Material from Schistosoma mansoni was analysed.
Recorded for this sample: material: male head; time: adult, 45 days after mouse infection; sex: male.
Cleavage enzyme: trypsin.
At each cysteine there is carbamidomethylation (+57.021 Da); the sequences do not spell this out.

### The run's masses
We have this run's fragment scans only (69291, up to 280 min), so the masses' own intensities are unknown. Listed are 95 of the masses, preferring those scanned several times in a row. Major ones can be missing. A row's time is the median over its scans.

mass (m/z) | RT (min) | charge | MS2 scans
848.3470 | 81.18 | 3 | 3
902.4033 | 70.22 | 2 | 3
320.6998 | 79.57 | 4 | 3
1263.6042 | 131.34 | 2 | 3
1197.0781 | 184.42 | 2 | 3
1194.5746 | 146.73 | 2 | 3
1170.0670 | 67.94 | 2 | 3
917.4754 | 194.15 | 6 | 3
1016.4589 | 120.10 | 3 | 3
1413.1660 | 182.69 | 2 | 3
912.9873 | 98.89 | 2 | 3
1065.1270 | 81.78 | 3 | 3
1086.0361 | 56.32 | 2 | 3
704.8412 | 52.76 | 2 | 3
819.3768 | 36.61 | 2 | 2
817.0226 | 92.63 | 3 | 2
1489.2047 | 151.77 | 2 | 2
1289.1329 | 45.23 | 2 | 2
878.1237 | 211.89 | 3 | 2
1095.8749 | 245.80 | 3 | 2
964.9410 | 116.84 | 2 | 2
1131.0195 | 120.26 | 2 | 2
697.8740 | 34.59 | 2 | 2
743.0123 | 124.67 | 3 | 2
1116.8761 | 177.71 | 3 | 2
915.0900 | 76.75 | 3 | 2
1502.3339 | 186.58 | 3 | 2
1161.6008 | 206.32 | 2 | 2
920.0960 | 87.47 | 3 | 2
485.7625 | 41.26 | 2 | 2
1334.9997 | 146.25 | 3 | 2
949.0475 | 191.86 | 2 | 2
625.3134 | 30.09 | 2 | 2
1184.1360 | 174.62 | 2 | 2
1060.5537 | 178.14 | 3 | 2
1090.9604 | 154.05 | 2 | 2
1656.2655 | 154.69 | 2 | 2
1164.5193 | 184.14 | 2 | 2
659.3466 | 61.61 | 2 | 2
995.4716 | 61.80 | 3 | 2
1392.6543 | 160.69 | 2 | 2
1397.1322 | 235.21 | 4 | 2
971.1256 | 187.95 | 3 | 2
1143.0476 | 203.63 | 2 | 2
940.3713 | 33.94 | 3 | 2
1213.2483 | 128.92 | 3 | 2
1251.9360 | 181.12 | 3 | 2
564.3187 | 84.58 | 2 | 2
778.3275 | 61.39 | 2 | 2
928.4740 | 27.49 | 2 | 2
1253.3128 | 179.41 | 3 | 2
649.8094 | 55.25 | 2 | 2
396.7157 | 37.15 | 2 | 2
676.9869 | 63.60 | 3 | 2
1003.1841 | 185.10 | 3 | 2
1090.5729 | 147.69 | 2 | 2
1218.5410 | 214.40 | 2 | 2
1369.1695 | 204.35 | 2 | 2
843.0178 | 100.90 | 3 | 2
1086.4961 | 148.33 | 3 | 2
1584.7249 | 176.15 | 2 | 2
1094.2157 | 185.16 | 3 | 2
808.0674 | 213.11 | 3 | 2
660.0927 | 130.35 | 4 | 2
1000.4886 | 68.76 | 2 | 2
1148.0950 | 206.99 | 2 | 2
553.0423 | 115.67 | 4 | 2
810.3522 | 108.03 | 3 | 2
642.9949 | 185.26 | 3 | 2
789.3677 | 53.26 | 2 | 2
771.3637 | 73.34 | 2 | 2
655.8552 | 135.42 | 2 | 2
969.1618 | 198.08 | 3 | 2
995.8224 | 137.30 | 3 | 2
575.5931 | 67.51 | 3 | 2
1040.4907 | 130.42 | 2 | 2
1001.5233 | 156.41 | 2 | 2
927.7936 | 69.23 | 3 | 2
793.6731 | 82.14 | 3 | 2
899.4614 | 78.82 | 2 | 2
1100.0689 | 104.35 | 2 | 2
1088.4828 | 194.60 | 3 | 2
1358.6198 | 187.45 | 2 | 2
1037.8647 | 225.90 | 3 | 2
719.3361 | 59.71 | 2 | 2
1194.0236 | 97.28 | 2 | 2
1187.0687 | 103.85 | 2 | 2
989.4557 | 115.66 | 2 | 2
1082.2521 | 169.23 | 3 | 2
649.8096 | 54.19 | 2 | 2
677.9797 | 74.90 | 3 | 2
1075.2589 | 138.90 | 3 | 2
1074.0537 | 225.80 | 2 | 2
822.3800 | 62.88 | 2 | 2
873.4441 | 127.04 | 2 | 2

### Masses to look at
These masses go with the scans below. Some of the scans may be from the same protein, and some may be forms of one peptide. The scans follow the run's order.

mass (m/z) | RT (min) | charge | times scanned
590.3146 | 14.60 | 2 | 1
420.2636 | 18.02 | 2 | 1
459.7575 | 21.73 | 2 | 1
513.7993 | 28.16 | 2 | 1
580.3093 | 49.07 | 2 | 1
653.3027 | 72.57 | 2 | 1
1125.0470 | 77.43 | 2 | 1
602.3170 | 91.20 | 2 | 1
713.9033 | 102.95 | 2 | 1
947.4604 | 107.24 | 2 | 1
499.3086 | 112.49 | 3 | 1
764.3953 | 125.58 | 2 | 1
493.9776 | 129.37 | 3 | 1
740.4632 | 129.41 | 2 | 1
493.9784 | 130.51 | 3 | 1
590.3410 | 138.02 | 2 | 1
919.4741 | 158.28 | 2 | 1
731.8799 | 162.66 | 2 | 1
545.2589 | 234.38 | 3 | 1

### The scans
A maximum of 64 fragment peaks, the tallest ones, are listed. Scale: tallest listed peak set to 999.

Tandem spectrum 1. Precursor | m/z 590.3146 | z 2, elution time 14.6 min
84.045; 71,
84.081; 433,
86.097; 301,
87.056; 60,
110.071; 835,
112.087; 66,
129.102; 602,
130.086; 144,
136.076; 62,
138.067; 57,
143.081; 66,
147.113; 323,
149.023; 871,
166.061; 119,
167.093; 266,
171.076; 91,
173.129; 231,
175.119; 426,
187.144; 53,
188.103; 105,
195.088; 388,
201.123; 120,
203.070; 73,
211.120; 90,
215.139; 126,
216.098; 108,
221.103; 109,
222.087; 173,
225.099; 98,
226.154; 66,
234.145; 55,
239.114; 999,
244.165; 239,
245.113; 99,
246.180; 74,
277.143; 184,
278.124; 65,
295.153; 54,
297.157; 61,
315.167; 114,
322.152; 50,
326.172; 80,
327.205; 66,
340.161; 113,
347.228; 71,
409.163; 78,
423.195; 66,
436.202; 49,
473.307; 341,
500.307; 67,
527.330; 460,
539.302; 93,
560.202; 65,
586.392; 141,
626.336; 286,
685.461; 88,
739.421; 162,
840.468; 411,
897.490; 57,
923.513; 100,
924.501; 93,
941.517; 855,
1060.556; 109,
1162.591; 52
Best hit: THTTISGVAHR (very strong)
Source protein: Propionyl-CoA carboxylase beta chain, mitochondrial (A0A5K4EW40)
Interpreted peaks:
84.045; 71 "?",
84.081; 433 "?",
86.097; 301 "Imm-L/I",
87.056; 60 "?",
110.071; 835 "Imm-H",
112.087; 66 "Imm-R-NH3",
129.102; 602 "?",
130.086; 144 "?",
136.076; 62 "?",
138.067; 57 "?",
143.081; 66 "?",
147.113; 323 "?",
149.023; 871 "?",
166.061; 119 "?",
167.093; 266 "?",
171.076; 91 "?",
173.129; 231 "internal-IS-CO",
175.119; 426 "y1",
187.144; 53 "internal-TI-CO",
188.103; 105 "?",
195.088; 388 "?",
201.123; 120 "internal-IS",
203.070; 73 "?",
211.120; 90 "a2",
215.139; 126 "internal-TI",
216.098; 108 "?",
221.103; 109 "b2-H2O",
222.087; 173 "?",
225.099; 98 "?",
226.154; 66 "?",
234.145; 55 "?",
239.114; 999 "b2",
244.165; 239 "?",
245.113; 99 "?",
246.180; 74 "?",
277.143; 184 "?",
278.124; 65 "?",
295.153; 54 "y2-NH3",
297.157; 61 "?",
315.167; 114 "internal-SGVA",
322.152; 50 "b3-H2O",
326.172; 80 "?",
327.205; 66 "?",
340.161; 113 "b3",
347.228; 71 "?",
409.163; 78 "?",
423.195; 66 "b4-H2O",
436.202; 49 "?",
473.307; 341 "?",
500.307; 67 "?",
527.330; 460 "?",
539.302; 93 "y5",
560.202; 65 "?",
586.392; 141 "?",
626.336; 286 "y6",
685.461; 88 "?",
739.421; 162 "y7",
840.468; 411 "y8",
897.490; 57 "?",
923.513; 100 "y9-H2O",
924.501; 93 "?",
941.517; 855 "y9",
1060.556; 109 "y10-H2O",
1162.591; 52 "?"

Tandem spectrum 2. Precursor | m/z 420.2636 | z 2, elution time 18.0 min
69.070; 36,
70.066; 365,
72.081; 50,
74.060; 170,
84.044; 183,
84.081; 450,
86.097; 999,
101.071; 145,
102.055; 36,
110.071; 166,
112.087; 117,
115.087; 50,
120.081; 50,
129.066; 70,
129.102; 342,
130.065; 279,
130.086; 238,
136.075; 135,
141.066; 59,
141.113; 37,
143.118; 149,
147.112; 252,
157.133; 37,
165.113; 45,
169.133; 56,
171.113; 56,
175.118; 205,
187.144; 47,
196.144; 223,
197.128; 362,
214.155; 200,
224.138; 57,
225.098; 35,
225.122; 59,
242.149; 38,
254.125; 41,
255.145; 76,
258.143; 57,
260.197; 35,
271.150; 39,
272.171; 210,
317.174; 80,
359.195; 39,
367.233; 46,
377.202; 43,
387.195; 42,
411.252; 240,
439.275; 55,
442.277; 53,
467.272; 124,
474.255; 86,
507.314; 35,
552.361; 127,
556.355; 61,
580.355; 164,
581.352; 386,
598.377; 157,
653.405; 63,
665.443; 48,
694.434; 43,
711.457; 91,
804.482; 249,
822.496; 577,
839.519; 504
Best hit: QLGIRPR (strong)
Source protein: Putative heat shock protein (G4V8X9)
Interpreted peaks:
69.070; 36 "?",
70.066; 365 "Imm-P",
72.081; 50 "?",
74.060; 170 "?",
84.044; 183 "Imm-Q-NH3",
84.081; 450 "?",
86.097; 999 "Imm-L/I",
101.071; 145 "a1",
102.055; 36 "?",
110.071; 166 "?",
112.087; 117 "Imm-R-NH3",
115.087; 50 "?",
120.081; 50 "?",
129.066; 70 "?",
129.102; 342 "?",
130.065; 279 "?",
130.086; 238 "?",
136.075; 135 "?",
141.066; 59 "?",
141.113; 37 "?",
143.118; 149 "?",
147.112; 252 "?",
157.133; 37 "?",
165.113; 45 "?",
169.133; 56 "?",
171.113; 56 "?",
175.118; 205 "y1",
187.144; 47 "?",
196.144; 223 "?",
197.128; 362 "?",
214.155; 200 "a2",
224.138; 57 "b2-H2O",
225.098; 35 "?",
225.122; 59 "b2-NH3",
242.149; 38 "b2",
254.125; 41 "?",
255.145; 76 "y2-NH3",
258.143; 57 "?",
260.197; 35 "?",
271.150; 39 "?",
272.171; 210 "y2",
317.174; 80 "?",
359.195; 39 "?",
367.233; 46 "?",
377.202; 43 "?",
387.195; 42 "?",
411.252; 240 "p-H2O^2",
439.275; 55 "?",
442.277; 53 "?",
467.272; 124 "?",
474.255; 86 "?",
507.314; 35 "?",
552.361; 127 "?",
556.355; 61 "?",
580.355; 164 "?",
581.352; 386 "y5-NH3",
598.377; 157 "y5",
653.405; 63 "?",
665.443; 48 "?",
694.434; 43 "y6-NH3",
711.457; 91 "y6",
804.482; 249 "?",
822.496; 577 "?",
839.519; 504 "p"

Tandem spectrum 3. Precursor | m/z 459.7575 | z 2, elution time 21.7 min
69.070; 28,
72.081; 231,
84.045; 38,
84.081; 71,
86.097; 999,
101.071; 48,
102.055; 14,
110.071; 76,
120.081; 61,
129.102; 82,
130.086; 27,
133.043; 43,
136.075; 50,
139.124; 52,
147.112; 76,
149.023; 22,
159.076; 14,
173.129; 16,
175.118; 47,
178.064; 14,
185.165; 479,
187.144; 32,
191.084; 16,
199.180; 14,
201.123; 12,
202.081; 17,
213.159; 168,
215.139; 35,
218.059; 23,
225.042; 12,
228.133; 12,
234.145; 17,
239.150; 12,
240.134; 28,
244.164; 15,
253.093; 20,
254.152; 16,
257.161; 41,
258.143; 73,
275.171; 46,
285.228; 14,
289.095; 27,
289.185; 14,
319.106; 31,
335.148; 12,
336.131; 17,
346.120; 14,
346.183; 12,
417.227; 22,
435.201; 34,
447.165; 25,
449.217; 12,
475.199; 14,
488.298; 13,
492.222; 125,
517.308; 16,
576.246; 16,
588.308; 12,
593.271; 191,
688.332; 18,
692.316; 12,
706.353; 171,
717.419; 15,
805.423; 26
Best hit: IVITGCQK (very strong)
Source protein: Putative heat shock protein (G4V8X9)
Interpreted peaks:
69.070; 28 "?",
72.081; 231 "Imm-V",
84.045; 38 "Imm-Q-NH3",
84.081; 71 "Imm-K-NH3",
86.097; 999 "Imm-L/I",
101.071; 48 "Imm-Q",
102.055; 14 "?",
110.071; 76 "?",
120.081; 61 "?",
129.102; 82 "y1-H2O",
130.086; 27 "y1-NH3",
133.043; 43 "Imm-C(cam)",
136.075; 50 "?",
139.124; 52 "?",
147.112; 76 "y1",
149.023; 22 "?",
159.076; 14 "internal-TG",
173.129; 16 "?",
175.118; 47 "?",
178.064; 14 "?",
185.165; 479 "a2",
187.144; 32 "internal-IT-CO",
191.084; 16 "?",
199.180; 14 "?",
201.123; 12 "?",
202.081; 17 "?",
213.159; 168 "b2",
215.139; 35 "internal-IT",
218.059; 23 "internal-GC",
225.042; 12 "?",
228.133; 12 "?",
234.145; 17 "?",
239.150; 12 "?",
240.134; 28 "?",
244.164; 15 "?",
253.093; 20 "?",
254.152; 16 "?",
257.161; 41 "y2-H2O",
258.143; 73 "y2-NH3",
275.171; 46 "y2",
285.228; 14 "?",
289.095; 27 "internal-CQ",
289.185; 14 "?",
319.106; 31 "internal-TGC",
335.148; 12 "?",
336.131; 17 "?",
346.120; 14 "internal-GCQ",
346.183; 12 "?",
417.227; 22 "?",
435.201; 34 "y3",
447.165; 25 "internal-TGCQ",
449.217; 12 "?",
475.199; 14 "y4-NH3",
488.298; 13 "?",
492.222; 125 "y4",
517.308; 16 "?",
576.246; 16 "y5-NH3",
588.308; 12 "?",
593.271; 191 "y5",
688.332; 18 "?",
692.316; 12 "?",
706.353; 171 "y6",
717.419; 15 "?",
805.423; 26 "y7"

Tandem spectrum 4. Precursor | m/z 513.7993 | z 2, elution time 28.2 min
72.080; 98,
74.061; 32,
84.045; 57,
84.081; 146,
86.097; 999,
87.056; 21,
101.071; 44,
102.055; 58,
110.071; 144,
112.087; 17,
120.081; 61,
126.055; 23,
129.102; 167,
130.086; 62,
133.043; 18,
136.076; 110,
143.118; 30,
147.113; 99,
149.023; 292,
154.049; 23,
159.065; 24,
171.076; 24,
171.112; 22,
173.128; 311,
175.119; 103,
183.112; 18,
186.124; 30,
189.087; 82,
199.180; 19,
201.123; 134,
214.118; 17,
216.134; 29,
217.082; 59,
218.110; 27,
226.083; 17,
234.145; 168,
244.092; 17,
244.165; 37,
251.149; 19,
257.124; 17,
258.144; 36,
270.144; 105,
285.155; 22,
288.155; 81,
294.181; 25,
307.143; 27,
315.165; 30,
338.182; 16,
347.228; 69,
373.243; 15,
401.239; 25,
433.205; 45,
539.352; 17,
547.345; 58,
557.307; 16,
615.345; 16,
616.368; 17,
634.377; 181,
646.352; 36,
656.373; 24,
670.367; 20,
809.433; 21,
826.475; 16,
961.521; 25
Best hit: TVGIVANQPK (very strong)
Source protein: Propionyl-CoA carboxylase beta chain, mitochondrial (A0A5K4EW40)
Interpreted peaks:
72.080; 98 "Imm-V",
74.061; 32 "a1",
84.045; 57 "Imm-Q-NH3",
84.081; 146 "Imm-K-NH3",
86.097; 999 "Imm-L/I",
87.056; 21 "Imm-N",
101.071; 44 "Imm-Q",
102.055; 58 "?",
110.071; 144 "?",
112.087; 17 "?",
120.081; 61 "?",
126.055; 23 "?",
129.102; 167 "y1-H2O",
130.086; 62 "y1-NH3",
133.043; 18 "?",
136.076; 110 "?",
143.118; 30 "internal-GI-CO",
147.113; 99 "y1",
149.023; 292 "?",
154.049; 23 "?",
159.065; 24 "?",
171.076; 24 "?",
171.112; 22 "internal-GI",
173.128; 311 "a2",
175.119; 103 "?",
183.112; 18 "b2-H2O",
186.124; 30 "?",
189.087; 82 "?",
199.180; 19 "?",
201.123; 134 "b2",
214.118; 17 "?",
216.134; 29 "?",
217.082; 59 "?",
218.110; 27 "?",
226.083; 17 "?",
234.145; 168 "?",
244.092; 17 "?",
244.165; 37 "y2",
251.149; 19 "?",
257.124; 17 "?",
258.144; 36 "b3",
270.144; 105 "?",
285.155; 22 "internal-VAN",
288.155; 81 "?",
294.181; 25 "?",
307.143; 27 "?",
315.165; 30 "?",
338.182; 16 "?",
347.228; 69 "?",
373.243; 15 "?",
401.239; 25 "?",
433.205; 45 "?",
539.352; 17 "?",
547.345; 58 "?",
557.307; 16 "y5",
615.345; 16 "?",
616.368; 17 "?",
634.377; 181 "?",
646.352; 36 "?",
656.373; 24 "y6",
670.367; 20 "?",
809.433; 21 "?",
826.475; 16 "y8",
961.521; 25 "?"

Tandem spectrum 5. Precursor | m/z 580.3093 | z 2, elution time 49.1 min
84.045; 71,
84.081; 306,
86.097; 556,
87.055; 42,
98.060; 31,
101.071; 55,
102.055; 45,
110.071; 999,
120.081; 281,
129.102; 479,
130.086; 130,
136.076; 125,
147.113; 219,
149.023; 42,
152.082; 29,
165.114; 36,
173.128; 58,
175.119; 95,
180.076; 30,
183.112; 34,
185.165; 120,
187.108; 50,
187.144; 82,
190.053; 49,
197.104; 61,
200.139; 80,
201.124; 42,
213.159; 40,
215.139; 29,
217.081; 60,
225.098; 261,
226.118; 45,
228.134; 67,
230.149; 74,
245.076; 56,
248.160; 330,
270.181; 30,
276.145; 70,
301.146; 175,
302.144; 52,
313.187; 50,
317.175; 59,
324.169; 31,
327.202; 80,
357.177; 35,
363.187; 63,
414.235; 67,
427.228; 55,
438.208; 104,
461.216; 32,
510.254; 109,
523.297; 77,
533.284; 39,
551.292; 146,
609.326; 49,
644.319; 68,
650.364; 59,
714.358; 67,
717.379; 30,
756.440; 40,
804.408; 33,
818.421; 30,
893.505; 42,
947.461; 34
Best hit: HSVNIVFDTK (very strong)
Source protein: Large ribosomal subunit protein eL27 (G4VF81)
Interpreted peaks:
84.045; 71 "?",
84.081; 306 "Imm-K-NH3",
86.097; 556 "Imm-L/I",
87.055; 42 "Imm-N",
98.060; 31 "?",
101.071; 55 "?",
102.055; 45 "?",
110.071; 999 "Imm-H",
120.081; 281 "Imm-F",
129.102; 479 "y1-H2O",
130.086; 130 "y1-NH3",
136.076; 125 "?",
147.113; 219 "y1",
149.023; 42 "?",
152.082; 29 "?",
165.114; 36 "?",
173.128; 58 "?",
175.119; 95 "?",
180.076; 30 "?",
183.112; 34 "?",
185.165; 120 "internal-IV-CO",
187.108; 50 "internal-SV",
187.144; 82 "?",
190.053; 49 "?",
197.104; 61 "a2",
200.139; 80 "internal-NI-CO",
201.124; 42 "?",
213.159; 40 "internal-IV",
215.139; 29 "?",
217.081; 60 "internal-DT",
225.098; 261 "b2",
226.118; 45 "?",
228.134; 67 "internal-NI",
230.149; 74 "y2-H2O",
245.076; 56 "?",
248.160; 330 "y2",
270.181; 30 "?",
276.145; 70 "?",
301.146; 175 "?",
302.144; 52 "?",
313.187; 50 "?",
317.175; 59 "b6-NH3^2",
324.169; 31 "b3",
327.202; 80 "internal-VNI",
357.177; 35 "?",
363.187; 63 "y3",
414.235; 67 "internal-SVNI",
427.228; 55 "?",
438.208; 104 "b4",
461.216; 32 "?",
510.254; 109 "y4",
523.297; 77 "a5",
533.284; 39 "b5-H2O",
551.292; 146 "b5",
609.326; 49 "y5",
644.319; 68 "?",
650.364; 59 "b6",
714.358; 67 "?",
717.379; 30 "?",
756.440; 40 "?",
804.408; 33 "?",
818.421; 30 "?",
893.505; 42 "?",
947.461; 34 "?"

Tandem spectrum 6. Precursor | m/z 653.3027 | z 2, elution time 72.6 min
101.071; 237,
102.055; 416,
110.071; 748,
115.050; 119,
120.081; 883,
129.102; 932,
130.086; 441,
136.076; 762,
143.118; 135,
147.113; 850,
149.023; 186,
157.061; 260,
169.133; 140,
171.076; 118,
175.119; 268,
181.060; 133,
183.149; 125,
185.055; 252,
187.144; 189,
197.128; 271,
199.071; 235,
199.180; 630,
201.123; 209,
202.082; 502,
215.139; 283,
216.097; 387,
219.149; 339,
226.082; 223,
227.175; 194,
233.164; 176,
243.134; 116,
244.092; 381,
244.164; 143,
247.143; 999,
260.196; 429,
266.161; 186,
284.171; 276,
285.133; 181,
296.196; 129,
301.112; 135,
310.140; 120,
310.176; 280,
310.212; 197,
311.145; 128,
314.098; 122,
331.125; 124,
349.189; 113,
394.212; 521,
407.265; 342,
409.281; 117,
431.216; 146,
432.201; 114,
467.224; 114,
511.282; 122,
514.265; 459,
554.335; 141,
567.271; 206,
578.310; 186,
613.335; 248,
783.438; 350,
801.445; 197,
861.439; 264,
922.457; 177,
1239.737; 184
Best hit: SNENPWFFHK (very strong)
Source protein: Large ribosomal subunit protein eL27 (G4VF81)
Interpreted peaks:
101.071; 237 "?",
102.055; 416 "Imm-E",
110.071; 748 "Imm-H",
115.050; 119 "?",
120.081; 883 "Imm-F",
129.102; 932 "y1-H2O",
130.086; 441 "y1-NH3",
136.076; 762 "?",
143.118; 135 "?",
147.113; 850 "y1",
149.023; 186 "?",
157.061; 260 "?",
169.133; 140 "?",
171.076; 118 "?",
175.119; 268 "?",
181.060; 133 "?",
183.149; 125 "?",
185.055; 252 "b2-NH3",
187.144; 189 "?",
197.128; 271 "?",
199.071; 235 "?",
199.180; 630 "?",
201.123; 209 "?",
202.082; 502 "b2",
215.139; 283 "?",
216.097; 387 "?",
219.149; 339 "?",
226.082; 223 "?",
227.175; 194 "?",
233.164; 176 "?",
243.134; 116 "?",
244.092; 381 "?",
244.164; 143 "?",
247.143; 999 "?",
260.196; 429 "?",
266.161; 186 "y2-H2O",
284.171; 276 "y2",
285.133; 181 "?",
296.196; 129 "?",
301.112; 135 "?",
310.140; 120 "?",
310.176; 280 "?",
310.212; 197 "?",
311.145; 128 "?",
314.098; 122 "b3-NH3",
331.125; 124 "b3",
349.189; 113 "?",
394.212; 521 "?",
407.265; 342 "?",
409.281; 117 "?",
431.216; 146 "?",
432.201; 114 "internal-FFH",
467.224; 114 "?",
511.282; 122 "?",
514.265; 459 "?",
554.335; 141 "?",
567.271; 206 "?",
578.310; 186 "y4",
613.335; 248 "?",
783.438; 350 "?",
801.445; 197 "?",
861.439; 264 "y6",
922.457; 177 "?",
1239.737; 184 "?"

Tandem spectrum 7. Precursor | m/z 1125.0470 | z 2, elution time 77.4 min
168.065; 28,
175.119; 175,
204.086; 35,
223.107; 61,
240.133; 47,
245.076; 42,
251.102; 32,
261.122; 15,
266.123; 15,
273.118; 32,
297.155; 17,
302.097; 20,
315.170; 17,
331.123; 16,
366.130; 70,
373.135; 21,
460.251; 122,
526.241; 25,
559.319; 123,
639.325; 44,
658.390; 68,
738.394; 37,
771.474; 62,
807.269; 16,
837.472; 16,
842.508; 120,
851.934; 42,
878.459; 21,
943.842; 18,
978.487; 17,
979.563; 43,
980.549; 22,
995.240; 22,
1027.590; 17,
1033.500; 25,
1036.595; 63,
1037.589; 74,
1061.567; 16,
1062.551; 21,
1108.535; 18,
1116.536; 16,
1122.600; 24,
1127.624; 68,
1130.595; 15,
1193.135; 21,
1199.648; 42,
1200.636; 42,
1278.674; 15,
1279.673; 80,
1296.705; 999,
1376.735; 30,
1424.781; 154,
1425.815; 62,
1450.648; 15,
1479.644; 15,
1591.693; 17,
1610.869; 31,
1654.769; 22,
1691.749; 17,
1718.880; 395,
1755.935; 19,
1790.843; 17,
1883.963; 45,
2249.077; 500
Best hit: SYDEGSGEKPYGHALVVGIDR (very strong)
Source protein: Large ribosomal subunit protein eL27 (G4VF81)
Interpreted peaks:
168.065; 28 "?",
175.119; 175 "y1",
204.086; 35 "?",
223.107; 61 "a2",
240.133; 47 "?",
245.076; 42 "internal-DE",
251.102; 32 "b2",
261.122; 15 "internal-PY",
266.123; 15 "internal-GHA",
273.118; 32 "y2-NH3",
297.155; 17 "?",
302.097; 20 "internal-DEG",
315.170; 17 "?",
331.123; 16 "internal-EGSG",
366.130; 70 "b3",
373.135; 21 "?",
460.251; 122 "y4",
526.241; 25 "internal-PYGHA",
559.319; 123 "y5",
639.325; 44 "internal-PYGHAL",
658.390; 68 "y6",
738.394; 37 "?",
771.474; 62 "y7",
807.269; 16 "b8-H2O",
837.472; 16 "?",
842.508; 120 "y8",
851.934; 42 "?",
878.459; 21 "?",
943.842; 18 "?",
978.487; 17 "?",
979.563; 43 "y9",
980.549; 22 "?",
995.240; 22 "?",
1027.590; 17 "?",
1033.500; 25 "?",
1036.595; 63 "y10",
1037.589; 74 "?",
1061.567; 16 "?",
1062.551; 21 "?",
1108.535; 18 "?",
1116.536; 16 "p-NH3^2",
1122.600; 24 "?",
1127.624; 68 "?",
1130.595; 15 "?",
1193.135; 21 "?",
1199.648; 42 "y11",
1200.636; 42 "?",
1278.674; 15 "y12-H2O",
1279.673; 80 "y12-NH3",
1296.705; 999 "y12",
1376.735; 30 "?",
1424.781; 154 "y13",
1425.815; 62 "?",
1450.648; 15 "?",
1479.644; 15 "?",
1591.693; 17 "b15",
1610.869; 31 "y15",
1654.769; 22 "?",
1691.749; 17 "?",
1718.880; 395 "?",
1755.935; 19 "?",
1790.843; 17 "?",
1883.963; 45 "y18",
2249.077; 500 "p"

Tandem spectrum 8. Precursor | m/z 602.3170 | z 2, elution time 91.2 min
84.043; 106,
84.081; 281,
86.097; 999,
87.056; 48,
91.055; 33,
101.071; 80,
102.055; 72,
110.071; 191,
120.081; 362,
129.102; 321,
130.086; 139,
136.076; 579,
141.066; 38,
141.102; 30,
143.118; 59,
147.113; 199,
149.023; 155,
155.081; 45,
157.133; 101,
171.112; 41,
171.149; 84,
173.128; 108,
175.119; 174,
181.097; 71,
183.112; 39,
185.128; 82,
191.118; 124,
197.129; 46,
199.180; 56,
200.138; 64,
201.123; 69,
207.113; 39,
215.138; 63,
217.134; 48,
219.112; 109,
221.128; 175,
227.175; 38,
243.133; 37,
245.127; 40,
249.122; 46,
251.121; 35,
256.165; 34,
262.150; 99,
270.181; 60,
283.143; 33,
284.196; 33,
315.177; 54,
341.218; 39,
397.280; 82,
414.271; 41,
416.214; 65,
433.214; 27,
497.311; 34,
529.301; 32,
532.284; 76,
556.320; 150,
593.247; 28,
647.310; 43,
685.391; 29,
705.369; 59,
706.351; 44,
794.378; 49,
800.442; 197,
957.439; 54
Best hit: AFANPFPAVNR (strong)
Source protein: Propionyl-CoA carboxylase beta chain, mitochondrial (A0A5K4EW40)
Interpreted peaks:
84.043; 106 "?",
84.081; 281 "?",
86.097; 999 "?",
87.056; 48 "Imm-N",
91.055; 33 "?",
101.071; 80 "?",
102.055; 72 "?",
110.071; 191 "?",
120.081; 362 "Imm-F",
129.102; 321 "?",
130.086; 139 "?",
136.076; 579 "?",
141.066; 38 "?",
141.102; 30 "?",
143.118; 59 "?",
147.113; 199 "?",
149.023; 155 "?",
155.081; 45 "?",
157.133; 101 "?",
171.112; 41 "?",
171.149; 84 "?",
173.128; 108 "?",
175.119; 174 "y1",
181.097; 71 "?",
183.112; 39 "?",
185.128; 82 "?",
191.118; 124 "a2",
197.129; 46 "?",
199.180; 56 "?",
200.138; 64 "?",
201.123; 69 "?",
207.113; 39 "?",
215.138; 63 "?",
217.134; 48 "?",
219.112; 109 "b2",
221.128; 175 "?",
227.175; 38 "?",
243.133; 37 "?",
245.127; 40 "?",
249.122; 46 "?",
251.121; 35 "?",
256.165; 34 "?",
262.150; 99 "a3",
270.181; 60 "?",
283.143; 33 "?",
284.196; 33 "?",
315.177; 54 "?",
341.218; 39 "?",
397.280; 82 "?",
414.271; 41 "?",
416.214; 65 "?",
433.214; 27 "?",
497.311; 34 "?",
529.301; 32 "?",
532.284; 76 "?",
556.320; 150 "y5",
593.247; 28 "?",
647.310; 43 "?",
685.391; 29 "?",
705.369; 59 "?",
706.351; 44 "?",
794.378; 49 "?",
800.442; 197 "y7",
957.439; 54 "?"

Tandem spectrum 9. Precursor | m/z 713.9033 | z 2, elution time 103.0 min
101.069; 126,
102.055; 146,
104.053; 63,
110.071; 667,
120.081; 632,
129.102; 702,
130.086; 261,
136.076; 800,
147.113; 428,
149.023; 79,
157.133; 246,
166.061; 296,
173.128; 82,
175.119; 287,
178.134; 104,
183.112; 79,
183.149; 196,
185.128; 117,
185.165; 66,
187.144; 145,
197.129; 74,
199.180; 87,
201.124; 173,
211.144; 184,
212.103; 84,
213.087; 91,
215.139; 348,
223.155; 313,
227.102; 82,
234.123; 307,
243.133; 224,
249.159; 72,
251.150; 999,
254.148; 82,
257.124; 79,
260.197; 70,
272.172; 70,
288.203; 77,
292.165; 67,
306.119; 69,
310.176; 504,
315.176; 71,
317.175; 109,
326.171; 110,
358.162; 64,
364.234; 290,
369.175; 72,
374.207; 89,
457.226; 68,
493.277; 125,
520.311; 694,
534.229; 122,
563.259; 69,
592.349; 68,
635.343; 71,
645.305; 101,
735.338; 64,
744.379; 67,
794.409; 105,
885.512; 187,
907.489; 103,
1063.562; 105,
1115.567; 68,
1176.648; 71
Best hit: LHLEVTVDPIYK (very strong)
Source protein: Putative heat shock protein (G4V8X9)
Interpreted peaks:
101.069; 126 "?",
102.055; 146 "Imm-E",
104.053; 63 "?",
110.071; 667 "Imm-H",
120.081; 632 "?",
129.102; 702 "y1-H2O",
130.086; 261 "y1-NH3",
136.076; 800 "Imm-Y",
147.113; 428 "y1",
149.023; 79 "?",
157.133; 246 "?",
166.061; 296 "?",
173.128; 82 "internal-VT-CO",
175.119; 287 "?",
178.134; 104 "?",
183.112; 79 "internal-VT-H2O",
183.149; 196 "internal-PI-CO",
185.128; 117 "?",
185.165; 66 "?",
187.144; 145 "?",
197.129; 74 "?",
199.180; 87 "?",
201.124; 173 "internal-VT",
211.144; 184 "internal-PI",
212.103; 84 "?",
213.087; 91 "internal-DP",
215.139; 348 "internal-LE-CO",
223.155; 313 "a2",
227.102; 82 "?",
234.123; 307 "?",
243.133; 224 "internal-LE",
249.159; 72 "?",
251.150; 999 "b2",
254.148; 82 "?",
257.124; 79 "?",
260.197; 70 "?",
272.172; 70 "?",
288.203; 77 "?",
292.165; 67 "y2-H2O",
306.119; 69 "?",
310.176; 504 "y2",
315.176; 71 "?",
317.175; 109 "?",
326.171; 110 "internal-DPI",
358.162; 64 "?",
364.234; 290 "b3",
369.175; 72 "?",
374.207; 89 "internal-PIY",
457.226; 68 "?",
493.277; 125 "b4",
520.311; 694 "y4",
534.229; 122 "?",
563.259; 69 "?",
592.349; 68 "b5",
635.343; 71 "y5",
645.305; 101 "?",
735.338; 64 "?",
744.379; 67 "?",
794.409; 105 "?",
885.512; 187 "?",
907.489; 103 "b8",
1063.562; 105 "y9",
1115.567; 68 "?",
1176.648; 71 "y10"

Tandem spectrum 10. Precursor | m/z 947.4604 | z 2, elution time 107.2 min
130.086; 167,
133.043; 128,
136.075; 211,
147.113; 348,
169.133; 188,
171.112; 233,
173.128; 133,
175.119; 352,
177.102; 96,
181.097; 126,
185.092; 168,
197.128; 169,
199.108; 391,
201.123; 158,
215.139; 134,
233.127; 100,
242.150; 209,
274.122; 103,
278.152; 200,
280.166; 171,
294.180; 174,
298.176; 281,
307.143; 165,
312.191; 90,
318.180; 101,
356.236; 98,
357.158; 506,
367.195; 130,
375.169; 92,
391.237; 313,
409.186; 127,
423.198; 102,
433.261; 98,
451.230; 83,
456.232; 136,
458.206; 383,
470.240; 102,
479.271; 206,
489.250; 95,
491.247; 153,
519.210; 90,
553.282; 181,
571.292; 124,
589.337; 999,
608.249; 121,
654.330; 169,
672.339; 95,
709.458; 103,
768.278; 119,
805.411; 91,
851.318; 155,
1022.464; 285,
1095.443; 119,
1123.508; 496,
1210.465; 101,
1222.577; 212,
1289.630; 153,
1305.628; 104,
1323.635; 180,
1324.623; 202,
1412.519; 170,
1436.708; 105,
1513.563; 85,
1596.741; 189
Best hit: TPVCLTVTGCSEPTIMK (very strong)
Source protein: Putative heat shock protein (G4V8X9)
Interpreted peaks:
130.086; 167 "y1-NH3",
133.043; 128 "Imm-C(cam)",
136.075; 211 "?",
147.113; 348 "y1",
169.133; 188 "internal-PV-CO",
171.112; 233 "a2",
173.128; 133 "internal-TV-CO",
175.119; 352 "?",
177.102; 96 "?",
181.097; 126 "b2-H2O",
185.092; 168 "?",
197.128; 169 "internal-PV",
199.108; 391 "b2",
201.123; 158 "internal-TV",
215.139; 134 "internal-LT",
233.127; 100 "?",
242.150; 209 "?",
274.122; 103 "internal-CL",
278.152; 200 "y2",
280.166; 171 "b3-H2O",
294.180; 174 "internal-PTI-H2O",
298.176; 281 "b3",
307.143; 165 "?",
312.191; 90 "internal-PTI",
318.180; 101 "?",
356.236; 98 "?",
357.158; 506 "internal-PVC",
367.195; 130 "?",
375.169; 92 "internal-CLT",
391.237; 313 "y3",
409.186; 127 "?",
423.198; 102 "?",
433.261; 98 "?",
451.230; 83 "?",
456.232; 136 "?",
458.206; 383 "b4",
470.240; 102 "internal-PVCL",
479.271; 206 "?",
489.250; 95 "?",
491.247; 153 "?",
519.210; 90 "?",
553.282; 181 "b5-H2O",
571.292; 124 "b5",
589.337; 999 "y5",
608.249; 121 "?",
654.330; 169 "b6-H2O",
672.339; 95 "b6",
709.458; 103 "?",
768.278; 119 "?",
805.411; 91 "y7",
851.318; 155 "?",
1022.464; 285 "y9",
1095.443; 119 "?",
1123.508; 496 "y10",
1210.465; 101 "?",
1222.577; 212 "y11",
1289.630; 153 "?",
1305.628; 104 "?",
1323.635; 180 "y12",
1324.623; 202 "?",
1412.519; 170 "?",
1436.708; 105 "y13",
1513.563; 85 "?",
1596.741; 189 "y14"

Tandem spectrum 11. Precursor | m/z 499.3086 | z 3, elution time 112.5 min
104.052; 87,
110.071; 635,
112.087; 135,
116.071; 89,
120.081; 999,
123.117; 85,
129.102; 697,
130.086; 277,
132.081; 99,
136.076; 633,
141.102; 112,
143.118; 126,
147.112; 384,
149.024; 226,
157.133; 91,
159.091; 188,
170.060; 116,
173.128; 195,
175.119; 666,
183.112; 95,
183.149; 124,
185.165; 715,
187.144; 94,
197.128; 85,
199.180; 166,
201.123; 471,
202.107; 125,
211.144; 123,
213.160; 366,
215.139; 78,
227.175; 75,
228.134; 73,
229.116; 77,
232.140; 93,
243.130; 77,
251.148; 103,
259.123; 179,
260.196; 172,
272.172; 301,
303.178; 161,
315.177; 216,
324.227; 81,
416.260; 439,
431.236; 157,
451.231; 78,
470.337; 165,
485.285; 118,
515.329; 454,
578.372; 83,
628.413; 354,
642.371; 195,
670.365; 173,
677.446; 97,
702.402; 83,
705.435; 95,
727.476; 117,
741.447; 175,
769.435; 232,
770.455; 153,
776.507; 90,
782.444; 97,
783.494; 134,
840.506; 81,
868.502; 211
Best hit: LM[Oxidation]RPGVVVLVLAGR (very strong)
Source protein: Large ribosomal subunit protein eL27 (G4VF81)
Interpreted peaks:
104.052; 87 "Imm-M",
110.071; 635 "?",
112.087; 135 "Imm-R-NH3",
116.071; 89 "?",
120.081; 999 "?",
123.117; 85 "?",
129.102; 697 "?",
130.086; 277 "?",
132.081; 99 "?",
136.076; 633 "?",
141.102; 112 "?",
143.118; 126 "?",
147.112; 384 "?",
149.024; 226 "?",
157.133; 91 "?",
159.091; 188 "?",
170.060; 116 "?",
173.128; 195 "?",
175.119; 666 "y1",
183.112; 95 "?",
183.149; 124 "?",
185.165; 715 "?",
187.144; 94 "?",
197.128; 85 "b2-CH4SO",
199.180; 166 "?",
201.123; 471 "?",
202.107; 125 "?",
211.144; 123 "?",
213.160; 366 "?",
215.139; 78 "?",
227.175; 75 "?",
228.134; 73 "?",
229.116; 77 "?",
232.140; 93 "y2",
243.130; 77 "?",
251.148; 103 "?",
259.123; 179 "?",
260.196; 172 "?",
272.172; 301 "?",
303.178; 161 "y3",
315.177; 216 "?",
324.227; 81 "?",
416.260; 439 "y4",
431.236; 157 "?",
451.231; 78 "?",
470.337; 165 "?",
485.285; 118 "?",
515.329; 454 "y5",
578.372; 83 "?",
628.413; 354 "y6",
642.371; 195 "a6",
670.365; 173 "b6",
677.446; 97 "?",
702.402; 83 "?",
705.435; 95 "b7-CH4SO",
727.476; 117 "y7",
741.447; 175 "a7",
769.435; 232 "b7",
770.455; 153 "?",
776.507; 90 "?",
782.444; 97 "?",
783.494; 134 "?",
840.506; 81 "a8",
868.502; 211 "b8"

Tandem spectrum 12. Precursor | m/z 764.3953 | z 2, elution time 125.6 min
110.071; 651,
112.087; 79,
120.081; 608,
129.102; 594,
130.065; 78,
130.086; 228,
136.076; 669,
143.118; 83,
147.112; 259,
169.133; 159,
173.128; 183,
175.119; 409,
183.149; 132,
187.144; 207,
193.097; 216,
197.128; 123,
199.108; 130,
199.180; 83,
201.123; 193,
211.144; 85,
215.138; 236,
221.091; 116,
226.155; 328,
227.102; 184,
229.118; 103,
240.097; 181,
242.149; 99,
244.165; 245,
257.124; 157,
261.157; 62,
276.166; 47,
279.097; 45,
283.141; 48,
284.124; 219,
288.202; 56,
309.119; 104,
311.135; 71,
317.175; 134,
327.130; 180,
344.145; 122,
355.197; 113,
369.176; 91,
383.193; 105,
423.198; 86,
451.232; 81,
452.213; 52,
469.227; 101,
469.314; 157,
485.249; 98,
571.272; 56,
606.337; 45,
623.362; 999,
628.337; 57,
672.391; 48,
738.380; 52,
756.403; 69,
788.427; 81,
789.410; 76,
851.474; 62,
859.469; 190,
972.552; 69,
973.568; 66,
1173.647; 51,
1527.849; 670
Best hit: GYIDDIIDPHLTR (very strong)
Source protein: Propionyl-CoA carboxylase beta chain, mitochondrial (A0A5K4EW40)
Interpreted peaks:
110.071; 651 "Imm-H",
112.087; 79 "Imm-R-NH3",
120.081; 608 "?",
129.102; 594 "?",
130.065; 78 "?",
130.086; 228 "?",
136.076; 669 "Imm-Y",
143.118; 83 "?",
147.112; 259 "?",
169.133; 159 "?",
173.128; 183 "?",
175.119; 409 "y1",
183.149; 132 "?",
187.144; 207 "?",
193.097; 216 "a2",
197.128; 123 "?",
199.108; 130 "?",
199.180; 83 "?",
201.123; 193 "?",
211.144; 85 "?",
215.138; 236 "?",
221.091; 116 "b2",
226.155; 328 "?",
227.102; 184 "?",
229.118; 103 "?",
240.097; 181 "?",
242.149; 99 "?",
244.165; 245 "?",
257.124; 157 "?",
261.157; 62 "?",
276.166; 47 "y2",
279.097; 45 "?",
283.141; 48 "?",
284.124; 219 "?",
288.202; 56 "?",
309.119; 104 "?",
311.135; 71 "?",
317.175; 134 "?",
327.130; 180 "?",
344.145; 122 "internal-IDD",
355.197; 113 "?",
369.176; 91 "?",
383.193; 105 "?",
423.198; 86 "?",
451.232; 81 "?",
452.213; 52 "?",
469.227; 101 "?",
469.314; 157 "?",
485.249; 98 "?",
571.272; 56 "?",
606.337; 45 "y5-NH3",
623.362; 999 "y5",
628.337; 57 "?",
672.391; 48 "?",
738.380; 52 "y6",
756.403; 69 "?",
788.427; 81 "?",
789.410; 76 "?",
851.474; 62 "y7",
859.469; 190 "?",
972.552; 69 "?",
973.568; 66 "?",
1173.647; 51 "?",
1527.849; 670 "?"

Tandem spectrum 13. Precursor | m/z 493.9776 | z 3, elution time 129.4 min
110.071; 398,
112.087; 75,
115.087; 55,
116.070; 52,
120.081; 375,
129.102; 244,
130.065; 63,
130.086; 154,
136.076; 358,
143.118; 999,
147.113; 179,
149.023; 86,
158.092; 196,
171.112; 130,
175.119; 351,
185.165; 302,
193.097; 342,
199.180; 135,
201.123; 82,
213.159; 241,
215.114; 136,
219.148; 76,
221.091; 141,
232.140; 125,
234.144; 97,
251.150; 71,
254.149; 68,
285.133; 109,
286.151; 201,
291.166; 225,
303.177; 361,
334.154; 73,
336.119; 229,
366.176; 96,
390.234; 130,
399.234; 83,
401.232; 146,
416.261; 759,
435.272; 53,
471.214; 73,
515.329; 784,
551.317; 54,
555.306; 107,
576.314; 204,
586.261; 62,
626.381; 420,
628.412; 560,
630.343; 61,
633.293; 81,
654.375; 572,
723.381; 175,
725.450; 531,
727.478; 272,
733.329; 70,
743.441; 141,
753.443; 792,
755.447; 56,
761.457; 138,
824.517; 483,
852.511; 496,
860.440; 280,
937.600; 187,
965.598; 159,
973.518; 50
Compared with scan 11, the neutral mass is about 15.99 Da lighter. The peaks in common include scan 11's y1, y2, y3, y4, y5, y6 and y7. Shifted by that mass: that scan's b6 to 654.375, b7 to 753.443, b8 to 852.511.
Best hit: LMRPGVVVLVLAGR (very strong)
Source protein: Large ribosomal subunit protein eL27 (G4VF81)
Interpreted peaks:
110.071; 398 "?",
112.087; 75 "Imm-R-NH3",
115.087; 55 "?",
116.070; 52 "?",
120.081; 375 "?",
129.102; 244 "?",
130.065; 63 "?",
130.086; 154 "?",
136.076; 358 "?",
143.118; 999 "?",
147.113; 179 "?",
149.023; 86 "?",
158.092; 196 "y1-NH3",
171.112; 130 "?",
175.119; 351 "y1",
185.165; 302 "internal-VL-CO",
193.097; 342 "?",
199.180; 135 "?",
201.123; 82 "?",
213.159; 241 "internal-VL",
215.114; 136 "y2-NH3",
219.148; 76 "?",
221.091; 141 "?",
232.140; 125 "y2",
234.144; 97 "?",
251.150; 71 "?",
254.149; 68 "internal-PGV",
285.133; 109 "?",
286.151; 201 "y3-NH3",
291.166; 225 "?",
303.177; 361 "y3",
334.154; 73 "?",
336.119; 229 "?",
366.176; 96 "?",
390.234; 130 "?",
399.234; 83 "y4-NH3",
401.232; 146 "b3",
416.261; 759 "y4",
435.272; 53 "?",
471.214; 73 "?",
515.329; 784 "y5",
551.317; 54 "?",
555.306; 107 "b5",
576.314; 204 "?",
586.261; 62 "?",
626.381; 420 "a6",
628.412; 560 "y6",
630.343; 61 "?",
633.293; 81 "?",
654.375; 572 "b6",
723.381; 175 "?",
725.450; 531 "a7",
727.478; 272 "y7",
733.329; 70 "?",
743.441; 141 "?",
753.443; 792 "b7",
755.447; 56 "?",
761.457; 138 "?",
824.517; 483 "a8",
852.511; 496 "b8",
860.440; 280 "?",
937.600; 187 "a9",
965.598; 159 "b9",
973.518; 50 "?"
Likely co-fragmented peptide: GLGYDIHFWVGSK/3 at m/z 493.59, with 147.113: y1 | 171.112: b2 | 234.144: y2 | 291.166: y3 | 390.234: y4 | 576.314: y5 | 723.381: y6 | 860.440: y7 | 973.518: y8

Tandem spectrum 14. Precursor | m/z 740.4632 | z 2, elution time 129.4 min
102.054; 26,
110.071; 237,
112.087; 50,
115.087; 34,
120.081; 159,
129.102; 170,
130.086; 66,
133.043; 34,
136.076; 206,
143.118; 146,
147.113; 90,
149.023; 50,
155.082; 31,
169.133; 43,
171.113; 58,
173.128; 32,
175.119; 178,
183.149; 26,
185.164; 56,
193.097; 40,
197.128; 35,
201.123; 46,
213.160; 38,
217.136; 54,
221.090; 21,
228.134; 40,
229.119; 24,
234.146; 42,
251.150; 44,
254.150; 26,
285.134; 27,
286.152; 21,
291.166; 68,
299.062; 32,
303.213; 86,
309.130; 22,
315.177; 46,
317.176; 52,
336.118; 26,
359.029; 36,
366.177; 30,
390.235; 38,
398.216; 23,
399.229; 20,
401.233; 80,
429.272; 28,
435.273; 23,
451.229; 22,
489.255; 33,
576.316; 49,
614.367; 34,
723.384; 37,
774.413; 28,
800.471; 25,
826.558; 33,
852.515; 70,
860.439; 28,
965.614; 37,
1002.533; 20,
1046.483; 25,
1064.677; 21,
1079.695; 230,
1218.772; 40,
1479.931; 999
Same neutral mass as scan 13, at another charge and at about the same time. Recurring here: scan 13's b3, b8, b9 and y1.
Best hit: LMRPGVVVLVLAGR (strong)
Source protein: Large ribosomal subunit protein eL27 (G4VF81)
Interpreted peaks:
102.054; 26 "?",
110.071; 237 "?",
112.087; 50 "Imm-R-NH3",
115.087; 34 "?",
120.081; 159 "?",
129.102; 170 "?",
130.086; 66 "?",
133.043; 34 "?",
136.076; 206 "?",
143.118; 146 "?",
147.113; 90 "?",
149.023; 50 "?",
155.082; 31 "?",
169.133; 43 "?",
171.113; 58 "?",
173.128; 32 "?",
175.119; 178 "y1",
183.149; 26 "?",
185.164; 56 "?",
193.097; 40 "?",
197.128; 35 "?",
201.123; 46 "?",
213.160; 38 "?",
217.136; 54 "a2",
221.090; 21 "?",
228.134; 40 "?",
229.119; 24 "?",
234.146; 42 "?",
251.150; 44 "?",
254.150; 26 "?",
285.134; 27 "?",
286.152; 21 "y3-NH3",
291.166; 68 "?",
299.062; 32 "?",
303.213; 86 "?",
309.130; 22 "?",
315.177; 46 "?",
317.176; 52 "?",
336.118; 26 "?",
359.029; 36 "?",
366.177; 30 "?",
390.235; 38 "?",
398.216; 23 "?",
399.229; 20 "y4-NH3",
401.233; 80 "b3",
429.272; 28 "?",
435.273; 23 "?",
451.229; 22 "?",
489.255; 33 "?",
576.316; 49 "?",
614.367; 34 "?",
723.384; 37 "?",
774.413; 28 "?",
800.471; 25 "?",
826.558; 33 "y8",
852.515; 70 "b8",
860.439; 28 "?",
965.614; 37 "b9",
1002.533; 20 "?",
1046.483; 25 "?",
1064.677; 21 "b10",
1079.695; 230 "y11",
1218.772; 40 "y12-NH3",
1479.931; 999 "p"
Likely co-fragmented peptide: GLGYDIHFWVGSK/2 at m/z 739.88, with 147.113: y1 | 171.113: b2 | 228.134: b3 | 234.146: y2 | 291.166: y3 | 390.235: y4 | 576.316: y5 | 723.384: y6 | 860.439: y7

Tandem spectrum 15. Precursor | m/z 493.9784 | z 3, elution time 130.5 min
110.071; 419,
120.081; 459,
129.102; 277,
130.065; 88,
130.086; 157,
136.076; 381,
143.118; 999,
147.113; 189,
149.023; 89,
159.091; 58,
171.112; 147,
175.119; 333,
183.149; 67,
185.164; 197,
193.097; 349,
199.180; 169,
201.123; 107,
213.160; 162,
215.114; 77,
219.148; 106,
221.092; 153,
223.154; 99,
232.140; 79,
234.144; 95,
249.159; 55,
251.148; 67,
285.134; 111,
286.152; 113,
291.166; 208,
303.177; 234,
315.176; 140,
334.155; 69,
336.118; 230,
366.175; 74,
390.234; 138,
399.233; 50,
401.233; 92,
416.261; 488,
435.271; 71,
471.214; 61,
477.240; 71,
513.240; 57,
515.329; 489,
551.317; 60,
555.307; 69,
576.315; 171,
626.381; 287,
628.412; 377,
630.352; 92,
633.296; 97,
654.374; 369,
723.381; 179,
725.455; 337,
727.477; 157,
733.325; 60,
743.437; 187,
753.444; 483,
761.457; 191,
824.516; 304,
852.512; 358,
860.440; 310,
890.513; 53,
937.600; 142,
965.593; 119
The same neutral mass as scan 14, at another charge. Shared peaks include that scan's b3, b8, b9 and y1.
Best hit: LMRPGVVVLVLAGR (very strong)
Source protein: Large ribosomal subunit protein eL27 (G4VF81)
Interpreted peaks:
110.071; 419 "?",
120.081; 459 "?",
129.102; 277 "?",
130.065; 88 "?",
130.086; 157 "?",
136.076; 381 "?",
143.118; 999 "?",
147.113; 189 "?",
149.023; 89 "?",
159.091; 58 "?",
171.112; 147 "?",
175.119; 333 "y1",
183.149; 67 "?",
185.164; 197 "?",
193.097; 349 "?",
199.180; 169 "?",
201.123; 107 "?",
213.160; 162 "?",
215.114; 77 "y2-NH3",
219.148; 106 "?",
221.092; 153 "?",
223.154; 99 "?",
232.140; 79 "y2",
234.144; 95 "?",
249.159; 55 "?",
251.148; 67 "?",
285.134; 111 "?",
286.152; 113 "y3-NH3",
291.166; 208 "?",
303.177; 234 "y3",
315.176; 140 "?",
334.155; 69 "?",
336.118; 230 "?",
366.175; 74 "?",
390.234; 138 "?",
399.233; 50 "y4-NH3",
401.233; 92 "b3",
416.261; 488 "y4",
435.271; 71 "?",
471.214; 61 "?",
477.240; 71 "?",
513.240; 57 "?",
515.329; 489 "y5",
551.317; 60 "?",
555.307; 69 "b5",
576.315; 171 "?",
626.381; 287 "a6",
628.412; 377 "y6",
630.352; 92 "?",
633.296; 97 "?",
654.374; 369 "b6",
723.381; 179 "?",
725.455; 337 "?",
727.477; 157 "y7",
733.325; 60 "?",
743.437; 187 "?",
753.444; 483 "b7",
761.457; 191 "?",
824.516; 304 "a8",
852.512; 358 "b8",
860.440; 310 "?",
890.513; 53 "?",
937.600; 142 "a9",
965.593; 119 "b9"
Likely co-fragmented peptide: GLGYDIHFWVGSK/3 at m/z 493.59, with 147.113: y1 | 171.112: b2 | 234.144: y2 | 291.166: y3 | 390.234: y4 | 576.315: y5 | 723.381: y6 | 860.440: y7

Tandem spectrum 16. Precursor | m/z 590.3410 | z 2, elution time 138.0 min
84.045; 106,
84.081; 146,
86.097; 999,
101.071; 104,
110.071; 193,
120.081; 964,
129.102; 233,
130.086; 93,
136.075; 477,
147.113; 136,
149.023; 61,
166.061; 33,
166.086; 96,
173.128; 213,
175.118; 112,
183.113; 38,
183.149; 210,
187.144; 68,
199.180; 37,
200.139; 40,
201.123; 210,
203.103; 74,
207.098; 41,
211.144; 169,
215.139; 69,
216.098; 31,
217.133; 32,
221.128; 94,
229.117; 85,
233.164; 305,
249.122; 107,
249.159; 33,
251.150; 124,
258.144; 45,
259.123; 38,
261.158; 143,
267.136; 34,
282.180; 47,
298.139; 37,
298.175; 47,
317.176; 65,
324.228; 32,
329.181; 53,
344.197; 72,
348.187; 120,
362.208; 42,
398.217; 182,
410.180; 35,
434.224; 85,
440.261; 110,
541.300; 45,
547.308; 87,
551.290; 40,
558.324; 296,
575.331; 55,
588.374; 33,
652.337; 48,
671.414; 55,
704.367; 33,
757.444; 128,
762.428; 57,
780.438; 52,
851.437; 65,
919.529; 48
Best hit: FLTFLPLSNK (very strong)
Source protein: Propionyl-CoA carboxylase beta chain, mitochondrial (A0A5K4EW40)
Interpreted peaks:
84.045; 106 "?",
84.081; 146 "Imm-K-NH3",
86.097; 999 "Imm-L/I",
101.071; 104 "?",
110.071; 193 "?",
120.081; 964 "Imm-F",
129.102; 233 "y1-H2O",
130.086; 93 "y1-NH3",
136.075; 477 "?",
147.113; 136 "y1",
149.023; 61 "?",
166.061; 33 "?",
166.086; 96 "?",
173.128; 213 "internal-LS-CO",
175.118; 112 "?",
183.113; 38 "internal-LS-H2O",
183.149; 210 "internal-LP-CO",
187.144; 68 "internal-LT-CO",
199.180; 37 "?",
200.139; 40 "?",
201.123; 210 "internal-LS",
203.103; 74 "?",
207.098; 41 "?",
211.144; 169 "internal-LP",
215.139; 69 "internal-LT",
216.098; 31 "?",
217.133; 32 "?",
221.128; 94 "internal-TF-CO",
229.117; 85 "?",
233.164; 305 "a2",
249.122; 107 "internal-TF",
249.159; 33 "?",
251.150; 124 "?",
258.144; 45 "?",
259.123; 38 "?",
261.158; 143 "b2",
267.136; 34 "?",
282.180; 47 "?",
298.139; 37 "?",
298.175; 47 "internal-PLS",
317.176; 65 "?",
324.228; 32 "internal-LPL",
329.181; 53 "?",
344.197; 72 "b3-H2O",
348.187; 120 "y3",
362.208; 42 "b3",
398.217; 182 "?",
410.180; 35 "?",
434.224; 85 "?",
440.261; 110 "?",
541.300; 45 "y5-NH3",
547.308; 87 "?",
551.290; 40 "?",
558.324; 296 "y5",
575.331; 55 "?",
588.374; 33 "?",
652.337; 48 "?",
671.414; 55 "y6",
704.367; 33 "?",
757.444; 128 "?",
762.428; 57 "?",
780.438; 52 "?",
851.437; 65 "?",
919.529; 48 "b8"
Likely co-fragmented peptide: IHFPLATYAPIISAEK/3 at m/z 591.00, with 251.150: b2 | 398.217: b3 | 434.224: y4 | 547.308: y5 | 757.444: y7 | 780.438: b7

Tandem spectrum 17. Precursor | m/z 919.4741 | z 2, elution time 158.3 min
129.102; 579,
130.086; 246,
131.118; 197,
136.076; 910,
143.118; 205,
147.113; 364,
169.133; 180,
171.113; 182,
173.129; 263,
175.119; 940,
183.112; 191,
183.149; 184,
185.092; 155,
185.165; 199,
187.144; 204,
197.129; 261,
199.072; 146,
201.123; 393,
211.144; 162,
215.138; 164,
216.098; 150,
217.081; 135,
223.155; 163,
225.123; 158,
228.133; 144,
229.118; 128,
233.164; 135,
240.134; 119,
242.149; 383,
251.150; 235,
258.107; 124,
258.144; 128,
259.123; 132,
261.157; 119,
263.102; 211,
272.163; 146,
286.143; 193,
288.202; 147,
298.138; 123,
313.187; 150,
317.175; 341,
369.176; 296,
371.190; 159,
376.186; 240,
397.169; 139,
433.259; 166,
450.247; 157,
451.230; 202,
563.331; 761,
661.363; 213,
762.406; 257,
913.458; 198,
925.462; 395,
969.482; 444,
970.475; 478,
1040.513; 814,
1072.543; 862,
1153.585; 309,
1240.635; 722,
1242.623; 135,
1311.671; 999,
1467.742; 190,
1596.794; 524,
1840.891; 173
Best hit: IQEGVASLAGYADIFQR (very strong)
Source protein: Propionyl-CoA carboxylase beta chain, mitochondrial (A0A5K4EW40)
Interpreted peaks:
129.102; 579 "?",
130.086; 246 "?",
131.118; 197 "?",
136.076; 910 "Imm-Y",
143.118; 205 "internal-VA-CO",
147.113; 364 "?",
169.133; 180 "?",
171.113; 182 "internal-VA",
173.129; 263 "internal-SL-CO",
175.119; 940 "y1",
183.112; 191 "internal-SL-H2O",
183.149; 184 "?",
185.092; 155 "?",
185.165; 199 "?",
187.144; 204 "?",
197.129; 261 "?",
199.072; 146 "?",
201.123; 393 "internal-SL",
211.144; 162 "?",
215.138; 164 "?",
216.098; 150 "?",
217.081; 135 "?",
223.155; 163 "?",
225.123; 158 "b2-NH3",
228.133; 144 "internal-GVA",
229.118; 128 "internal-DI",
233.164; 135 "internal-IF-CO",
240.134; 119 "internal-VAS-H2O",
242.149; 383 "b2",
251.150; 235 "?",
258.107; 124 "internal-QE",
258.144; 128 "internal-VAS",
259.123; 132 "?",
261.157; 119 "internal-IF",
263.102; 211 "?",
272.163; 146 "?",
286.143; 193 "?",
288.202; 147 "?",
298.138; 123 "?",
313.187; 150 "?",
317.175; 341 "?",
369.176; 296 "?",
371.190; 159 "b3",
376.186; 240 "internal-DIF",
397.169; 139 "?",
433.259; 166 "?",
450.247; 157 "y3",
451.230; 202 "?",
563.331; 761 "y4",
661.363; 213 "?",
762.406; 257 "?",
913.458; 198 "?",
925.462; 395 "?",
969.482; 444 "y8",
970.475; 478 "?",
1040.513; 814 "y9",
1072.543; 862 "b11-NH3",
1153.585; 309 "y10",
1240.635; 722 "y11",
1242.623; 135 "?",
1311.671; 999 "y12",
1467.742; 190 "y14",
1596.794; 524 "y15",
1840.891; 173 "?"

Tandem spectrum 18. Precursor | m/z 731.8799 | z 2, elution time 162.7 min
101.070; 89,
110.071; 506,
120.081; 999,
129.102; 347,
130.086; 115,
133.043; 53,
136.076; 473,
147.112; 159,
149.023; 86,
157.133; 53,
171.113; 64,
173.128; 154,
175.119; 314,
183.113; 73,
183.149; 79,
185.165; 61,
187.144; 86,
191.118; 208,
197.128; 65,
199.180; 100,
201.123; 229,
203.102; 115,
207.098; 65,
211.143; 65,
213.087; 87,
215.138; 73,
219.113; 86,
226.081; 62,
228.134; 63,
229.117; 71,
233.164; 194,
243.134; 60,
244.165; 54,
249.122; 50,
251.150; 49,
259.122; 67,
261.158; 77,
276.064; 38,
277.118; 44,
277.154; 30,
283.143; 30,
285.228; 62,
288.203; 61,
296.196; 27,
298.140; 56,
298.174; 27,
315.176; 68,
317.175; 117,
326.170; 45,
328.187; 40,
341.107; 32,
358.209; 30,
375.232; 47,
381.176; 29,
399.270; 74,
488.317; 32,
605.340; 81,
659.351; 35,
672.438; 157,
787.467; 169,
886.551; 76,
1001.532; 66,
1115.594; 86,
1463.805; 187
Best hit: AFENDVDALLSLR (very strong)
Source protein: Propionyl-CoA carboxylase beta chain, mitochondrial (A0A5K4EW40)
Interpreted peaks:
101.070; 89 "?",
110.071; 506 "?",
120.081; 999 "Imm-F",
129.102; 347 "?",
130.086; 115 "?",
133.043; 53 "?",
136.076; 473 "?",
147.112; 159 "?",
149.023; 86 "?",
157.133; 53 "?",
171.113; 64 "?",
173.128; 154 "?",
175.119; 314 "y1",
183.113; 73 "?",
183.149; 79 "?",
185.165; 61 "?",
187.144; 86 "?",
191.118; 208 "a2",
197.128; 65 "?",
199.180; 100 "?",
201.123; 229 "?",
203.102; 115 "?",
207.098; 65 "?",
211.143; 65 "?",
213.087; 87 "?",
215.138; 73 "?",
219.113; 86 "b2",
226.081; 62 "?",
228.134; 63 "?",
229.117; 71 "?",
233.164; 194 "?",
243.134; 60 "?",
244.165; 54 "?",
249.122; 50 "?",
251.150; 49 "?",
259.122; 67 "?",
261.158; 77 "?",
276.064; 38 "?",
277.118; 44 "?",
277.154; 30 "?",
283.143; 30 "?",
285.228; 62 "?",
288.203; 61 "y2",
296.196; 27 "?",
298.140; 56 "?",
298.174; 27 "?",
315.176; 68 "?",
317.175; 117 "?",
326.170; 45 "?",
328.187; 40 "?",
341.107; 32 "?",
358.209; 30 "y3-NH3",
375.232; 47 "y3",
381.176; 29 "?",
399.270; 74 "?",
488.317; 32 "y4",
605.340; 81 "?",
659.351; 35 "?",
672.438; 157 "y6",
787.467; 169 "y7",
886.551; 76 "?",
1001.532; 66 "?",
1115.594; 86 "y10",
1463.805; 187 "?"

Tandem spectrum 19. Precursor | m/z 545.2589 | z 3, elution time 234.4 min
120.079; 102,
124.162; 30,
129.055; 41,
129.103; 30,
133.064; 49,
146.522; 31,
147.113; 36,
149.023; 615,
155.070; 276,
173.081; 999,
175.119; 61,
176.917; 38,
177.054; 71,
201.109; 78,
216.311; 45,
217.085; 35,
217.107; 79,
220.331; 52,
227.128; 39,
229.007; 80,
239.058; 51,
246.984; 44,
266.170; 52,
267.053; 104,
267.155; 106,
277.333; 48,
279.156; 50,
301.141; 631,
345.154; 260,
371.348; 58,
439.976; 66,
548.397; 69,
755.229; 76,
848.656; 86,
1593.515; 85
Best hit: unknown

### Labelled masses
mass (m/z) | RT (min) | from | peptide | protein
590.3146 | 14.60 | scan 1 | THTTISGVAHR | Propionyl-CoA carboxylase beta chain, mitochondrial (A0A5K4EW40)
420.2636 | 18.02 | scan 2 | QLGIRPR | Putative heat shock protein (G4V8X9)
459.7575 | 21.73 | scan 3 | IVITGCQK | Putative heat shock protein (G4V8X9)
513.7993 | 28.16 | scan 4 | TVGIVANQPK | Propionyl-CoA carboxylase beta chain, mitochondrial (A0A5K4EW40)
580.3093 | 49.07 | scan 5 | HSVNIVFDTK | Large ribosomal subunit protein eL27 (G4VF81)
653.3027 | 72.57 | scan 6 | SNENPWFFHK | Large ribosomal subunit protein eL27 (G4VF81)
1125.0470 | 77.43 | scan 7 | SYDEGSGEKPYGHALVVGIDR | Large ribosomal subunit protein eL27 (G4VF81)
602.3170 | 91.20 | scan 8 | AFANPFPAVNR | Propionyl-CoA carboxylase beta chain, mitochondrial (A0A5K4EW40)
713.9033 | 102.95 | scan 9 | LHLEVTVDPIYK | Putative heat shock protein (G4V8X9)
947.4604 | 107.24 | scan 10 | TPVCLTVTGCSEPTIMK | Putative heat shock protein (G4V8X9)
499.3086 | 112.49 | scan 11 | LM[Oxidation]RPGVVVLVLAGR | Large ribosomal subunit protein eL27 (G4VF81)
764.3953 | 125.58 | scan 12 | GYIDDIIDPHLTR | Propionyl-CoA carboxylase beta chain, mitochondrial (A0A5K4EW40)
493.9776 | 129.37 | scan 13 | LMRPGVVVLVLAGR | Large ribosomal subunit protein eL27 (G4VF81)
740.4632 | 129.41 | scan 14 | LMRPGVVVLVLAGR | Large ribosomal subunit protein eL27 (G4VF81)
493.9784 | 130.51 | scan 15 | LMRPGVVVLVLAGR | Large ribosomal subunit protein eL27 (G4VF81)
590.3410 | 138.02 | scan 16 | FLTFLPLSNK | Propionyl-CoA carboxylase beta chain, mitochondrial (A0A5K4EW40)
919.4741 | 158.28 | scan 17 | IQEGVASLAGYADIFQR | Propionyl-CoA carboxylase beta chain, mitochondrial (A0A5K4EW40)
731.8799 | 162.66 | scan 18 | AFENDVDALLSLR | Propionyl-CoA carboxylase beta chain, mitochondrial (A0A5K4EW40)
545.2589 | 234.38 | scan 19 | unknown | -

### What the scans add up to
- Scans 1, 4, 8, 12, 16, 17 and 18: 7 peptides of Propionyl-CoA carboxylase beta chain, mitochondrial (A0A5K4EW40). These scans cover residues 161-177, 244-267, 269-278, 346-355 and 484-507 of its 534 residues.
- Scans 2, 3, 9 and 10: 4 peptides of Putative heat shock protein (G4V8X9). These scans cover residues 346-352, 366-382, 390-401 and 414-421 of its 467 residues.
- Scans 5, 6, 7, 11, 13, 14 and 15: 4 peptides of Large ribosomal subunit protein eL27 (G4VF81). These scans cover residues 11-24, 35-55, 92-101 and 131-140 of its 143 residues.